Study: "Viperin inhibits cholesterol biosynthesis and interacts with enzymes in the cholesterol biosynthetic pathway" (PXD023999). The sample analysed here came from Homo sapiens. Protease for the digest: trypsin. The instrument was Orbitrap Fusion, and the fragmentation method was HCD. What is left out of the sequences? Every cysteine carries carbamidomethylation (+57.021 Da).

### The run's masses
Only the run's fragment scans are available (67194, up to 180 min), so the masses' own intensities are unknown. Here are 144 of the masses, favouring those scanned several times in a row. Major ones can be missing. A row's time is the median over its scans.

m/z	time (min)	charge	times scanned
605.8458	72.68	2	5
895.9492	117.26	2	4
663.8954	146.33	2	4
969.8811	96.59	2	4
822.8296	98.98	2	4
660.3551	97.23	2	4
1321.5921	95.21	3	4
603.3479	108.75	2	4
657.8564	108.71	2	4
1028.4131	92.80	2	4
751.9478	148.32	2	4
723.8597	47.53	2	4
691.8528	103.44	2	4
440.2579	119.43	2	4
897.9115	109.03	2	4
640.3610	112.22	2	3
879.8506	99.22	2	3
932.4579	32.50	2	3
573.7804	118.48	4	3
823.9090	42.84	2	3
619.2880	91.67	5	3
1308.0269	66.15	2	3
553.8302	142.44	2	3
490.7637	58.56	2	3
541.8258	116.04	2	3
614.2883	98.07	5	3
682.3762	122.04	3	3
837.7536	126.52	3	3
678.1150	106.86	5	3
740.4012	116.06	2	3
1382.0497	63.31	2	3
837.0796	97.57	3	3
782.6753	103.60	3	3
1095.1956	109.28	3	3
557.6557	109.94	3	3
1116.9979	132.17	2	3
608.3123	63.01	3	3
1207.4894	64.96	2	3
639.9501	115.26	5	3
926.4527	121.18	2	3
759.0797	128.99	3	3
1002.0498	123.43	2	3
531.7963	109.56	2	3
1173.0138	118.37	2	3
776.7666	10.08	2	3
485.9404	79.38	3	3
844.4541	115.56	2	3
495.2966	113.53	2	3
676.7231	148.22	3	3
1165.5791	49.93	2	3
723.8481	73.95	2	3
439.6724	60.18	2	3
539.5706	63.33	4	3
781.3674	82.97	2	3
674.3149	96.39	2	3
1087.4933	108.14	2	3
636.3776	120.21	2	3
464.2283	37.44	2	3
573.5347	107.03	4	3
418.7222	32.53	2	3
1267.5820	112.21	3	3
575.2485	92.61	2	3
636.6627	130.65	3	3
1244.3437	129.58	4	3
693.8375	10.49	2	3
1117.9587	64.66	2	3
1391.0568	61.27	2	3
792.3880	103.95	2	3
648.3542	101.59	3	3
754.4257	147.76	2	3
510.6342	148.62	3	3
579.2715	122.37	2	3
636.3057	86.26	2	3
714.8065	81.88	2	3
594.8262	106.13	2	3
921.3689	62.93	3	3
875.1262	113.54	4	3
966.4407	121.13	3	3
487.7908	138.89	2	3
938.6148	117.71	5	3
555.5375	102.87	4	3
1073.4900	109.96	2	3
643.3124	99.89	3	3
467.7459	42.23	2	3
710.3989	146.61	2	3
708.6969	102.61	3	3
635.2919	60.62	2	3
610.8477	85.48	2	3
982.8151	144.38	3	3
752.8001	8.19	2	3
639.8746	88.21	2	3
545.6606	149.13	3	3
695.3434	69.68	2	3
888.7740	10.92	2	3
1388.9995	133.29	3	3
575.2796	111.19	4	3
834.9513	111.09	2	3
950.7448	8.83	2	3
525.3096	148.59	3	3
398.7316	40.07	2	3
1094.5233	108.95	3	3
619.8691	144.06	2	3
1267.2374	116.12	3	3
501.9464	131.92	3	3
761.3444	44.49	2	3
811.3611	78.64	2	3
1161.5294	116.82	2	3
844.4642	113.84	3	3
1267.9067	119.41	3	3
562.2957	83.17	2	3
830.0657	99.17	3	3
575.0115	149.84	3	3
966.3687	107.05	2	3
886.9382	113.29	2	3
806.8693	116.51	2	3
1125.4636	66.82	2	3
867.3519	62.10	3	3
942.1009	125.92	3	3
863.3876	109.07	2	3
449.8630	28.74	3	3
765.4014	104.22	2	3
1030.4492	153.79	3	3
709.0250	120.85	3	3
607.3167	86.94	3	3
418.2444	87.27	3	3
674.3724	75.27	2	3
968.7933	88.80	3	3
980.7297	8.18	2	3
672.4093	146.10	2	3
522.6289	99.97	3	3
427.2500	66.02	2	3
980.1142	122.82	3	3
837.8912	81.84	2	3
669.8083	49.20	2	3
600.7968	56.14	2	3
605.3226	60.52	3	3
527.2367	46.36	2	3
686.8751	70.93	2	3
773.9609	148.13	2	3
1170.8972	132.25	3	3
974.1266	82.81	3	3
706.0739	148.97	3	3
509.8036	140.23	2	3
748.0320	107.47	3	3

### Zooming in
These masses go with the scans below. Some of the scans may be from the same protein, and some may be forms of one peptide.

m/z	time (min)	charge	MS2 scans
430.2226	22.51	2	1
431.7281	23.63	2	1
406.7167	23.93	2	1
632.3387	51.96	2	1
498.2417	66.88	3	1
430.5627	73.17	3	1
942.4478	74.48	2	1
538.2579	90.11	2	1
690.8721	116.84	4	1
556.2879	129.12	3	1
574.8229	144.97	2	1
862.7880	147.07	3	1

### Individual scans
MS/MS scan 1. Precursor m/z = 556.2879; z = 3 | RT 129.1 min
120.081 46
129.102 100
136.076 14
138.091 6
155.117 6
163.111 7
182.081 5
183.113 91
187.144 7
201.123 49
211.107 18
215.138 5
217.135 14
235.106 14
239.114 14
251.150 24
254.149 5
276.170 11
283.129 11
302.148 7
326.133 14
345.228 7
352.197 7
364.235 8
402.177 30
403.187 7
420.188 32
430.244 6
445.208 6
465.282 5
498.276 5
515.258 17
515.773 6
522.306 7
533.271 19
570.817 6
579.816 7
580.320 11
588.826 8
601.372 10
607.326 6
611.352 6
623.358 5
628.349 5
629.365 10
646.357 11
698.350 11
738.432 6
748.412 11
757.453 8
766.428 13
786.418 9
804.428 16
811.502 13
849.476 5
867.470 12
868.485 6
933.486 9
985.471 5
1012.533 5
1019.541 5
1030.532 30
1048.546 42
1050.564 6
Plausible peptides:
* EVDFKPFGTLLHTY (firm, 99%)
Source protein: Histone acetyltransferase type B catalytic subunit (HAT1, O14929)
Identified fragments:
120.081 46 immonium F
129.102 100 unassigned
136.076 14 immonium Y
138.091 6 unassigned
155.117 6 unassigned
163.111 7 unassigned
182.081 5 y1
183.113 91 unassigned
187.144 7 int TL-CO
201.123 49 a2
211.107 18 b2-H2O
215.138 5 int TL
217.135 14 unassigned
235.106 14 unassigned
239.114 14 int HT
251.150 24 int LH
254.149 5 unassigned
276.170 11 int FK
283.129 11 y2
302.148 7 int PFG
326.133 14 b3-H2O
345.228 7 unassigned
352.197 7 int LHT
364.235 8 int LLH
402.177 30 y3-H2O
403.187 7 unassigned
420.188 32 y3
430.244 6 int KPFG
445.208 6 unassigned
465.282 5 int TLLH
498.276 5 unassigned
515.258 17 y4-H2O
515.773 6 y9-H2O^2
522.306 7 unassigned
533.271 19 y4
570.817 6 unassigned
579.816 7 y10-H2O^2
580.320 11 unassigned
588.826 8 y10^2
601.372 10 unassigned
607.326 6 unassigned
611.352 6 unassigned
623.358 5 unassigned
628.349 5 y5-H2O
629.365 10 int PFGTLL
646.357 11 y5
698.350 11 b6-H2O
738.432 6 unassigned
748.412 11 unassigned
757.453 8 unassigned
766.428 13 unassigned
786.418 9 y7-H2O
804.428 16 y7
811.502 13 unassigned
849.476 5 unassigned
867.470 12 unassigned
868.485 6 unassigned
933.486 9 y8-H2O
985.471 5 unassigned
1012.533 5 unassigned
1019.541 5 unassigned
1030.532 30 y9-H2O
1048.546 42 y9
1050.564 6 unassigned

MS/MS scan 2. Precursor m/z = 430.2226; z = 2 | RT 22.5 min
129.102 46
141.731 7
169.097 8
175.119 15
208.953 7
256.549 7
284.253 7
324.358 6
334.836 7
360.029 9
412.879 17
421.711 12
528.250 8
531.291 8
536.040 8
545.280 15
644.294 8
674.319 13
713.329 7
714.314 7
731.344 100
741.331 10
Plausible peptides:
* KGEQQNR (firm, 99%)
Source protein: Phosphorylase b kinase gamma catalytic chain, liver/testis isoform (PHKG2, P15735)
Identified fragments:
129.102 46 unassigned
141.731 7 unassigned
169.097 8 b2-NH3
175.119 15 y1
208.953 7 unassigned
256.549 7 unassigned
284.253 7 unassigned
324.358 6 unassigned
334.836 7 unassigned
360.029 9 unassigned
412.879 17 unassigned
421.711 12 p-NH3^2
528.250 8 y4-NH3
531.291 8 unassigned
536.040 8 unassigned
545.280 15 y4
644.294 8 unassigned
674.319 13 y5
713.329 7 y6-H2O
714.314 7 y6-NH3
731.344 100 y6
741.331 10 unassigned

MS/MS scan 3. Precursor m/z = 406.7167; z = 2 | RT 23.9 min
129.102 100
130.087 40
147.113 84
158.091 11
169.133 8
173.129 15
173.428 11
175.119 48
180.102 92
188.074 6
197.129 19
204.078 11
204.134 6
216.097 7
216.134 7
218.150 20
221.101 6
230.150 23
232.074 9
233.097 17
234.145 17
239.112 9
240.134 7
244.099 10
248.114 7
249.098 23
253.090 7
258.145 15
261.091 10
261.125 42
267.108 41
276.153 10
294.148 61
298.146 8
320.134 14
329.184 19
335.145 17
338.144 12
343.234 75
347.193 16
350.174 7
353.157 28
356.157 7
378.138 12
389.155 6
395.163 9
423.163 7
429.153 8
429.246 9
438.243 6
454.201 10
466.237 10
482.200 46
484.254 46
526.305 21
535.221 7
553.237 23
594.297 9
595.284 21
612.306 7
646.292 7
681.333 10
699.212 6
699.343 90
Plausible peptides:
* ISQHEAK (firm, 99%)
Source protein: Kinesin-1 heavy chain (KIF5B, P33176) (or a close relative)
Identified fragments:
129.102 100 y1-H2O
130.087 40 y1-NH3
147.113 84 y1
158.091 11 unassigned
169.133 8 unassigned
173.129 15 a2
173.428 11 unassigned
175.119 48 unassigned
180.102 92 unassigned
188.074 6 unassigned
197.129 19 unassigned
204.078 11 unassigned
204.134 6 unassigned
216.097 7 unassigned
216.134 7 unassigned
218.150 20 y2
221.101 6 unassigned
230.150 23 unassigned
232.074 9 unassigned
233.097 17 unassigned
234.145 17 unassigned
239.112 9 unassigned
240.134 7 unassigned
244.099 10 unassigned
248.114 7 unassigned
249.098 23 unassigned
253.090 7 unassigned
258.145 15 unassigned
261.091 10 unassigned
261.125 42 unassigned
267.108 41 unassigned
276.153 10 unassigned
294.148 61 unassigned
298.146 8 b5^2
320.134 14 int HEA-H2O
329.184 19 b3
335.145 17 int SQH-H2O
338.144 12 int HEA
343.234 75 unassigned
347.193 16 y3
350.174 7 y6^2
353.157 28 int SQH
356.157 7 unassigned
378.138 12 unassigned
389.155 6 unassigned
395.163 9 unassigned
423.163 7 unassigned
429.153 8 unassigned
429.246 9 unassigned
438.243 6 a4
454.201 10 unassigned
466.237 10 b4
482.200 46 int SQHE
484.254 46 y4
526.305 21 unassigned
535.221 7 unassigned
553.237 23 unassigned
594.297 9 y5-H2O
595.284 21 b5
612.306 7 y5
646.292 7 unassigned
681.333 10 y6-H2O
699.212 6 unassigned
699.343 90 y6

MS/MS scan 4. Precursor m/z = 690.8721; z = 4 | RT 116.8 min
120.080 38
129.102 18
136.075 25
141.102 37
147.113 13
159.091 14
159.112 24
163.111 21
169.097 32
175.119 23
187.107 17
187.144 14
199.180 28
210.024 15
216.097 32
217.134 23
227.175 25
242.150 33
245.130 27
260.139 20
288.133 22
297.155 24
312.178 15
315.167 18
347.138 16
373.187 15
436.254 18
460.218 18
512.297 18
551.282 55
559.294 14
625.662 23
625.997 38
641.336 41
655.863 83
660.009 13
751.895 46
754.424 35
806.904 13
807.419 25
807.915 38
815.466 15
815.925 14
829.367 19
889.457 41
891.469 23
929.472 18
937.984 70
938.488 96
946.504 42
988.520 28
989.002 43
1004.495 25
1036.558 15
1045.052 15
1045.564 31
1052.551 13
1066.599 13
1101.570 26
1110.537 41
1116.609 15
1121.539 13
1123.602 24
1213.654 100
Plausible peptides:
* VSQMLILTPFQGQGHGAQLLETVHR (firm, 99%)
Source protein: Histone acetyltransferase type B catalytic subunit (HAT1, O14929)
Identified fragments:
120.080 38 immonium F
129.102 18 unassigned
136.075 25 unassigned
141.102 37 unassigned
147.113 13 unassigned
159.091 14 unassigned
159.112 24 a2
163.111 21 unassigned
169.097 32 b2-H2O
175.119 23 y1
187.107 17 b2
187.144 14 unassigned
199.180 28 int LI-CO
210.024 15 unassigned
216.097 32 int SQ
217.134 23 unassigned
227.175 25 int LI
242.150 33 int QL
245.130 27 int ML
260.139 20 unassigned
288.133 22 unassigned
297.155 24 b3-H2O
312.178 15 y2
315.167 18 b3
347.138 16 int SQM
373.187 15 int PFQ
436.254 18 unassigned
460.218 18 unassigned
512.297 18 y4
551.282 55 unassigned
559.294 14 b5
625.662 23 y17^3
625.997 38 y17^3 M+1
641.336 41 y5
655.863 83 unassigned
660.009 13 unassigned
751.895 46 y14^2
754.424 35 y6
806.904 13 unassigned
807.419 25 y15-NH3^2
807.915 38 y15-NH3^2 M+1
815.466 15 unassigned
815.925 14 y15^2
829.367 19 unassigned
889.457 41 y16^2
891.469 23 unassigned
929.472 18 y17-NH3^2
937.984 70 y17^2
938.488 96 b18-H2O^2
946.504 42 unassigned
988.520 28 y18^2
989.002 43 unassigned
1004.495 25 unassigned
1036.558 15 unassigned
1045.052 15 y19^2
1045.564 31 unassigned
1052.551 13 unassigned
1066.599 13 y9
1101.570 26 unassigned
1110.537 41 unassigned
1116.609 15 unassigned
1121.539 13 unassigned
1123.602 24 unassigned
1213.654 100 unassigned

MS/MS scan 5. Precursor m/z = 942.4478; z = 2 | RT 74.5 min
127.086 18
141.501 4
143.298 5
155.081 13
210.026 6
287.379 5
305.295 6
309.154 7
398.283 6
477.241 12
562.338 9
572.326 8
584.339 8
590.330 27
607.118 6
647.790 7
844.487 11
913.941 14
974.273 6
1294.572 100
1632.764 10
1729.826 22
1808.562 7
Plausible peptides:
* GPPGPALPATMNNSSSETR (good, 90%)
Source protein: Condensin complex subunit 2 (NCAPH, Q15003)
Identified fragments:
127.086 18 a2
141.501 4 unassigned
143.298 5 unassigned
155.081 13 b2
210.026 6 unassigned
287.379 5 unassigned
305.295 6 unassigned
309.154 7 b4
398.283 6 unassigned
477.241 12 b6
562.338 9 a7
572.326 8 b7-H2O
584.339 8 unassigned
590.330 27 b7
607.118 6 unassigned
647.790 7 y12^2
844.487 11 unassigned
913.941 14 y18^2
974.273 6 unassigned
1294.572 100 y12
1632.764 10 y16
1729.826 22 y17
1808.562 7 unassigned

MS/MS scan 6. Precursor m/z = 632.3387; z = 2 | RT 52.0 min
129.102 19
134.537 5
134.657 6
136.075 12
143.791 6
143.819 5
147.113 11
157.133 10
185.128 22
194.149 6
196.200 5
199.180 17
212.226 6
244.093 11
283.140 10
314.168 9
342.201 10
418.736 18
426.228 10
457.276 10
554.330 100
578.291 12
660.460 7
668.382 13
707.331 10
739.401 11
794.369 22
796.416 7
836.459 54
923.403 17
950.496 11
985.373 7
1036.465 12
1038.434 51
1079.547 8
Plausible peptides:
* IAENPANPPVGGK (firm, 99%)
Source protein: WASH complex subunit 2A (WASHC2A, Q641Q2) (or a close relative)
Identified fragments:
129.102 19 y1-H2O
134.537 5 unassigned
134.657 6 unassigned
136.075 12 unassigned
143.791 6 unassigned
143.819 5 unassigned
147.113 11 y1
157.133 10 a2
185.128 22 b2
194.149 6 unassigned
196.200 5 unassigned
199.180 17 unassigned
212.226 6 unassigned
244.093 11 int EN
283.140 10 int NPA
314.168 9 b3
342.201 10 unassigned
418.736 18 y9^2
426.228 10 unassigned
457.276 10 y5
554.330 100 y6
578.291 12 b6-H2O
660.460 7 unassigned
668.382 13 y7
707.331 10 unassigned
739.401 11 y8
794.369 22 unassigned
796.416 7 unassigned
836.459 54 y9
923.403 17 unassigned
950.496 11 y10
985.373 7 unassigned
1036.465 12 unassigned
1038.434 51 unassigned
1079.547 8 y11

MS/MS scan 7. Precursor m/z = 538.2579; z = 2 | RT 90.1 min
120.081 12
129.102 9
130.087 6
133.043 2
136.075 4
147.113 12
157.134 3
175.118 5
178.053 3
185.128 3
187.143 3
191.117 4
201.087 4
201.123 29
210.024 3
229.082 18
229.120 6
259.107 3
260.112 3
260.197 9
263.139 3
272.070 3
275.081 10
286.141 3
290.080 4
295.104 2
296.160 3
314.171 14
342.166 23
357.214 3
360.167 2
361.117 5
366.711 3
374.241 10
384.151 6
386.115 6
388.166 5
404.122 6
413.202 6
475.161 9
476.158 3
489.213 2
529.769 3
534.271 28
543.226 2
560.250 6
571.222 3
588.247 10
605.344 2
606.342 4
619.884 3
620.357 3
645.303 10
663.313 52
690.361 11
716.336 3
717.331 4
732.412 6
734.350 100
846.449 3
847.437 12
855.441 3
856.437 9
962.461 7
Plausible peptides:
* (+42.01)-ADLAECNIK (firm, 99%)
Source protein: Kinesin-1 heavy chain (KIF5B, P33176)
Identified fragments:
120.081 12 unassigned
129.102 9 y1-H2O
130.087 6 y1-NH3
133.043 2 immonium C(cam)
136.075 4 unassigned
147.113 12 y1
157.134 3 int LA-CO
175.118 5 unassigned
178.053 3 unassigned
185.128 3 int LA
187.143 3 unassigned
191.117 4 unassigned
201.087 4 a2
201.123 29 int DL-CO
210.024 3 unassigned
229.082 18 b2
229.120 6 int DL
259.107 3 unassigned
260.112 3 unassigned
260.197 9 y2
263.139 3 unassigned
272.070 3 int EC-H2O
275.081 10 int CN
286.141 3 unassigned
290.080 4 int EC
295.104 2 unassigned
296.160 3 unassigned
314.171 14 a3
342.166 23 b3
357.214 3 y3-NH3
360.167 2 unassigned
361.117 5 int AEC
366.711 3 unassigned
374.241 10 y3
384.151 6 unassigned
386.115 6 int ECN-H2O
388.166 5 int CNI
404.122 6 int ECN
413.202 6 b4
475.161 9 int AECN
476.158 3 unassigned
489.213 2 unassigned
529.769 3 unassigned
534.271 28 y4
543.226 2 unassigned
560.250 6 unassigned
571.222 3 unassigned
588.247 10 unassigned
605.344 2 unassigned
606.342 4 unassigned
619.884 3 unassigned
620.357 3 unassigned
645.303 10 y5-H2O
663.313 52 y5
690.361 11 unassigned
716.336 3 y6-H2O
717.331 4 y6-NH3
732.412 6 unassigned
734.350 100 y6
846.449 3 unassigned
847.437 12 y7
855.441 3 unassigned
856.437 9 unassigned
962.461 7 y8

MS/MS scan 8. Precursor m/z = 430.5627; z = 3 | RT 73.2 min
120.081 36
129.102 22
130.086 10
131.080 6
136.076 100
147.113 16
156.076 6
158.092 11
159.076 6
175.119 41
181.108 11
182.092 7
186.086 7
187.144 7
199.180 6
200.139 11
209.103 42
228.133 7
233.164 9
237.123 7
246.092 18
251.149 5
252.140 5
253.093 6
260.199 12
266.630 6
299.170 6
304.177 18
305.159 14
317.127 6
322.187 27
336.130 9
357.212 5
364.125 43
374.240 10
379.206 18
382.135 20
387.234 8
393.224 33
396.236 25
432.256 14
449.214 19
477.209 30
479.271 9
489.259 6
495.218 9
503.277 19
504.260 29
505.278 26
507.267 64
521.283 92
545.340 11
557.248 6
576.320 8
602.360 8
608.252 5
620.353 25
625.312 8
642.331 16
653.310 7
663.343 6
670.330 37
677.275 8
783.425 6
Plausible peptides:
* HALGQYVQAFR (firm, 99%)
Source protein: General transcription factor 3C polypeptide 3 (GTF3C3, Q9Y5Q9)
Identified fragments:
120.081 36 immonium F
129.102 22 unassigned
130.086 10 unassigned
131.080 6 unassigned
136.076 100 immonium Y
147.113 16 unassigned
156.076 6 unassigned
158.092 11 y1-NH3
159.076 6 unassigned
175.119 41 y1
181.108 11 a2
182.092 7 unassigned
186.086 7 int GQ
187.144 7 unassigned
199.180 6 unassigned
200.139 11 int VQ-CO
209.103 42 b2
228.133 7 int VQ
233.164 9 unassigned
237.123 7 unassigned
246.092 18 unassigned
251.149 5 unassigned
252.140 5 unassigned
253.093 6 unassigned
260.199 12 unassigned
266.630 6 unassigned
299.170 6 int LGQ
304.177 18 b3-H2O
305.159 14 y2-NH3
317.127 6 unassigned
322.187 27 b3
336.130 9 unassigned
357.212 5 unassigned
364.125 43 unassigned
374.240 10 unassigned
379.206 18 b4
382.135 20 unassigned
387.234 8 unassigned
393.224 33 y3
396.236 25 unassigned
432.256 14 unassigned
449.214 19 unassigned
477.209 30 unassigned
479.271 9 a5
489.259 6 b5-H2O
495.218 9 unassigned
503.277 19 unassigned
504.260 29 y4-NH3
505.278 26 unassigned
507.267 64 b5
521.283 92 y4
545.340 11 unassigned
557.248 6 unassigned
576.320 8 unassigned
602.360 8 unassigned
608.252 5 unassigned
620.353 25 y5
625.312 8 unassigned
642.331 16 a6
653.310 7 b6-NH3
663.343 6 unassigned
670.330 37 b6
677.275 8 unassigned
783.425 6 unassigned

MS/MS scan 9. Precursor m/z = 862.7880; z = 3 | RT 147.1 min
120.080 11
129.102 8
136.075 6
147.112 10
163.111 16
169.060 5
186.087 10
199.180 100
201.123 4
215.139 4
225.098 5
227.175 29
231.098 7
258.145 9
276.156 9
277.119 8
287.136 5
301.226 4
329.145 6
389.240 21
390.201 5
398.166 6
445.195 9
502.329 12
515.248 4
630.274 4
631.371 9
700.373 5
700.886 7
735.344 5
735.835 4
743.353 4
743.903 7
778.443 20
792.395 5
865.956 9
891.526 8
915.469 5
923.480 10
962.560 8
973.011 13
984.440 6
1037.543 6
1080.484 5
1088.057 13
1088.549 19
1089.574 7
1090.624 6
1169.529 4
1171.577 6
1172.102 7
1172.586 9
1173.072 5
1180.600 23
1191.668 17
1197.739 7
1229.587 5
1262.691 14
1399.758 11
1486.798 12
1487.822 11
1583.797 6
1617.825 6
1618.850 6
Plausible peptides:
* LIGQTEVDIMSHATQAIFEILEK (firm, 99%)
Source protein: Bifunctional phosphoribosylaminoimidazole carboxylase/phosphoribosylaminoimidazole succinocarboxamide synthetase (PAICS, P22234)
Identified fragments:
120.080 11 immonium F
129.102 8 y1-H2O
136.075 6 unassigned
147.112 10 y1
163.111 16 unassigned
169.060 5 unassigned
186.087 10 int GQ
199.180 100 a2
201.123 4 unassigned
215.139 4 unassigned
225.098 5 int SH
227.175 29 b2
231.098 7 int TE
258.145 9 y2-H2O
276.156 9 y2
277.119 8 int FE
287.136 5 int GQT
301.226 4 unassigned
329.145 6 unassigned
389.240 21 y3
390.201 5 int IFE
398.166 6 unassigned
445.195 9 int TEVD
502.329 12 y4
515.248 4 unassigned
630.274 4 unassigned
631.371 9 y5
700.373 5 y12^2
700.886 7 unassigned
735.344 5 unassigned
735.835 4 unassigned
743.353 4 unassigned
743.903 7 y13^2
778.443 20 y6
792.395 5 unassigned
865.956 9 y15^2
891.526 8 y7
915.469 5 unassigned
923.480 10 y16^2
962.560 8 y8
973.011 13 y17^2
984.440 6 unassigned
1037.543 6 y18^2
1080.484 5 unassigned
1088.057 13 y19^2
1088.549 19 y19^2 M+1
1089.574 7 unassigned
1090.624 6 y9
1169.529 4 unassigned
1171.577 6 y21-H2O^2
1172.102 7 y21-NH3^2
1172.586 9 unassigned
1173.072 5 unassigned
1180.600 23 y21^2
1191.668 17 y10
1197.739 7 unassigned
1229.587 5 unassigned
1262.691 14 y11
1399.758 11 y12
1486.798 12 y13
1487.822 11 unassigned
1583.797 6 unassigned
1617.825 6 y14
1618.850 6 unassigned

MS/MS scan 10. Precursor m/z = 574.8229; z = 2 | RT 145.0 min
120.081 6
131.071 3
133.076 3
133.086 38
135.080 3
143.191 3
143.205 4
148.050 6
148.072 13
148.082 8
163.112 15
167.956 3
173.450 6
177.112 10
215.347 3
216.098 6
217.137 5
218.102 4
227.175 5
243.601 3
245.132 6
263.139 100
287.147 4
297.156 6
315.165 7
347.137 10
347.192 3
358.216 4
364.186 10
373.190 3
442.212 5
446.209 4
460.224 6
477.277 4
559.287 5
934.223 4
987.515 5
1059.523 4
Plausible peptides:
* VSQMLILTPF (firm, 99%)
Source protein: Histone acetyltransferase type B catalytic subunit (HAT1, O14929)
Identified fragments:
120.081 6 immonium F
131.071 3 unassigned
133.076 3 unassigned
133.086 38 unassigned
135.080 3 unassigned
143.191 3 unassigned
143.205 4 unassigned
148.050 6 unassigned
148.072 13 unassigned
148.082 8 unassigned
163.112 15 unassigned
167.956 3 unassigned
173.450 6 unassigned
177.112 10 unassigned
215.347 3 unassigned
216.098 6 int SQ
217.137 5 int ML-CO
218.102 4 unassigned
227.175 5 int LI
243.601 3 unassigned
245.132 6 int ML
263.139 100 y2
287.147 4 unassigned
297.156 6 b3-H2O
315.165 7 b3
347.137 10 int SQM
347.192 3 unassigned
358.216 4 int MLI
364.186 10 y3
373.190 3 int QML
442.212 5 unassigned
446.209 4 b4
460.224 6 int SQML
477.277 4 y4
559.287 5 b5
934.223 4 unassigned
987.515 5 unassigned
1059.523 4 unassigned

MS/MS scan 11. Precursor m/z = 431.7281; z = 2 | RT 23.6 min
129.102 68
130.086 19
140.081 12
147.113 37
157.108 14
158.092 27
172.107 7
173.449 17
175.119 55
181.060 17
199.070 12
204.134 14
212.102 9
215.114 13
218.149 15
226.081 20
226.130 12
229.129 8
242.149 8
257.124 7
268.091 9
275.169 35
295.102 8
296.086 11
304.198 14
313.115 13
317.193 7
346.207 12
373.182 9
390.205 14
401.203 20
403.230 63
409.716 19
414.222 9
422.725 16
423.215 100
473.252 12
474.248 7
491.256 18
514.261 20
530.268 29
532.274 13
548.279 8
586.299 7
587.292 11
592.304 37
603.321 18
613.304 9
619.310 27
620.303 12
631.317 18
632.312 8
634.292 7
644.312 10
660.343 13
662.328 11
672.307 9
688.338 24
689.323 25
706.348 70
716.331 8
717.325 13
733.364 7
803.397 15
Plausible peptides:
* RNTTGTGR (firm, 99%)
Source protein: Large ribosomal subunit protein eL37 (RPL37, P61927)
Identified fragments:
129.102 68 unassigned
130.086 19 unassigned
140.081 12 unassigned
147.113 37 unassigned
157.108 14 y1-H2O
158.092 27 y1-NH3
172.107 7 unassigned
173.449 17 unassigned
175.119 55 y1
181.060 17 unassigned
199.070 12 unassigned
204.134 14 unassigned
212.102 9 unassigned
215.114 13 y2-NH3
218.149 15 unassigned
226.081 20 unassigned
226.130 12 unassigned
229.129 8 unassigned
242.149 8 unassigned
257.124 7 b5-NH3^2
268.091 9 unassigned
275.169 35 unassigned
295.102 8 unassigned
296.086 11 unassigned
304.198 14 unassigned
313.115 13 unassigned
317.193 7 unassigned
346.207 12 unassigned
373.182 9 y4-NH3
390.205 14 y4
401.203 20 unassigned
403.230 63 unassigned
409.716 19 unassigned
414.222 9 unassigned
422.725 16 p-H2O^2
423.215 100 p-NH3^2
473.252 12 unassigned
474.248 7 unassigned
491.256 18 y5
514.261 20 unassigned
530.268 29 b5
532.274 13 unassigned
548.279 8 unassigned
586.299 7 unassigned
587.292 11 unassigned
592.304 37 y6
603.321 18 a6
613.304 9 b6-H2O
619.310 27 unassigned
620.303 12 unassigned
631.317 18 b6
632.312 8 unassigned
634.292 7 unassigned
644.312 10 unassigned
660.343 13 a7
662.328 11 unassigned
672.307 9 unassigned
688.338 24 b7
689.323 25 y7-NH3
706.348 70 y7
716.331 8 unassigned
717.325 13 unassigned
733.364 7 unassigned
803.397 15 unassigned

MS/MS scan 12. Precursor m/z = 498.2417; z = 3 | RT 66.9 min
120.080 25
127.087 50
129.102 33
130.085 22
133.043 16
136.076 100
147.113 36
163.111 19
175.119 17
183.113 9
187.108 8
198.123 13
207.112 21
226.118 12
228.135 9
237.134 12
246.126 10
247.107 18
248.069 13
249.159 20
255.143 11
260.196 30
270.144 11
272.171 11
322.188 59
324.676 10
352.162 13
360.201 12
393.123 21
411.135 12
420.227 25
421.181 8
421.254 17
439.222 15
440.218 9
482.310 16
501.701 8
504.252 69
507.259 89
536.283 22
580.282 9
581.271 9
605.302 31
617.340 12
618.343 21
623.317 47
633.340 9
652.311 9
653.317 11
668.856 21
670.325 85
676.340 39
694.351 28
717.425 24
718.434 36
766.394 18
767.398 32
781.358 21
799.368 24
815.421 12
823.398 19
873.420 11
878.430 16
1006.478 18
Plausible peptides:
* ALHVDSAEYSCLK (firm, 99%)
Source protein: COUP transcription factor 2 (NR2F2, P24468) (or a close relative)
Identified fragments:
120.080 25 unassigned
127.087 50 unassigned
129.102 33 y1-H2O
130.085 22 y1-NH3
133.043 16 immonium C(cam)
136.076 100 immonium Y
147.113 36 y1
163.111 19 unassigned
175.119 17 unassigned
183.113 9 unassigned
187.108 8 unassigned
198.123 13 unassigned
207.112 21 unassigned
226.118 12 unassigned
228.135 9 unassigned
237.134 12 int HV
246.126 10 unassigned
247.107 18 unassigned
248.069 13 int SC
249.159 20 unassigned
255.143 11 unassigned
260.196 30 y2
270.144 11 unassigned
272.171 11 unassigned
322.188 59 b3
324.676 10 unassigned
352.162 13 int HVD
360.201 12 unassigned
393.123 21 int YSC-H2O
411.135 12 int YSC
420.227 25 y3
421.181 8 unassigned
421.254 17 b4
439.222 15 unassigned
440.218 9 unassigned
482.310 16 unassigned
501.701 8 unassigned
504.252 69 unassigned
507.259 89 y4
536.283 22 b5
580.282 9 unassigned
581.271 9 unassigned
605.302 31 b6-H2O
617.340 12 unassigned
618.343 21 unassigned
623.317 47 b6
633.340 9 unassigned
652.311 9 y5-H2O
653.317 11 unassigned
668.856 21 unassigned
670.325 85 y5
676.340 39 b7-H2O
694.351 28 b7
717.425 24 unassigned
718.434 36 unassigned
766.394 18 unassigned
767.398 32 unassigned
781.358 21 y6-H2O
799.368 24 y6
815.421 12 unassigned
823.398 19 b8
873.420 11 unassigned
878.430 16 unassigned
1006.478 18 unassigned

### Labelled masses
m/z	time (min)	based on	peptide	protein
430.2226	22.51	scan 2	KGEQQNR	PHKG2
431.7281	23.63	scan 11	RNTTGTGR	RPL37
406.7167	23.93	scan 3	ISQHEAK	KIF5B (or a close relative)
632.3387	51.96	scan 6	IAENPANPPVGGK	WASHC2A (or a close relative)
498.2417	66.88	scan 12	ALHVDSAEYSCLK	NR2F2 (or a close relative)
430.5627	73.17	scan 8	HALGQYVQAFR	GTF3C3
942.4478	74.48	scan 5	GPPGPALPATMNNSSSETR	NCAPH
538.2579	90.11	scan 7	(+42.01)-ADLAECNIK	KIF5B
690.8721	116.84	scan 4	VSQMLILTPFQGQGHGAQLLETVHR	HAT1
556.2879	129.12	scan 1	EVDFKPFGTLLHTY	HAT1
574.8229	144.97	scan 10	VSQMLILTPF	HAT1
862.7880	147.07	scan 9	LIGQTEVDIMSHATQAIFEILEK	PAICS

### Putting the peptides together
- Scans 1, 4 and 10: 3 peptides of Histone acetyltransferase type B catalytic subunit (HAT1, O14929). These scans cover residues 133-146 and 238-262 of its 419 residues.
- Scans 3 and 7: 2 peptides of Kinesin-1 heavy chain (KIF5B, P33176). These scans cover residues 2-10 and 636-642 of its 963 residues. 1 of the peptides could also come from a close relative.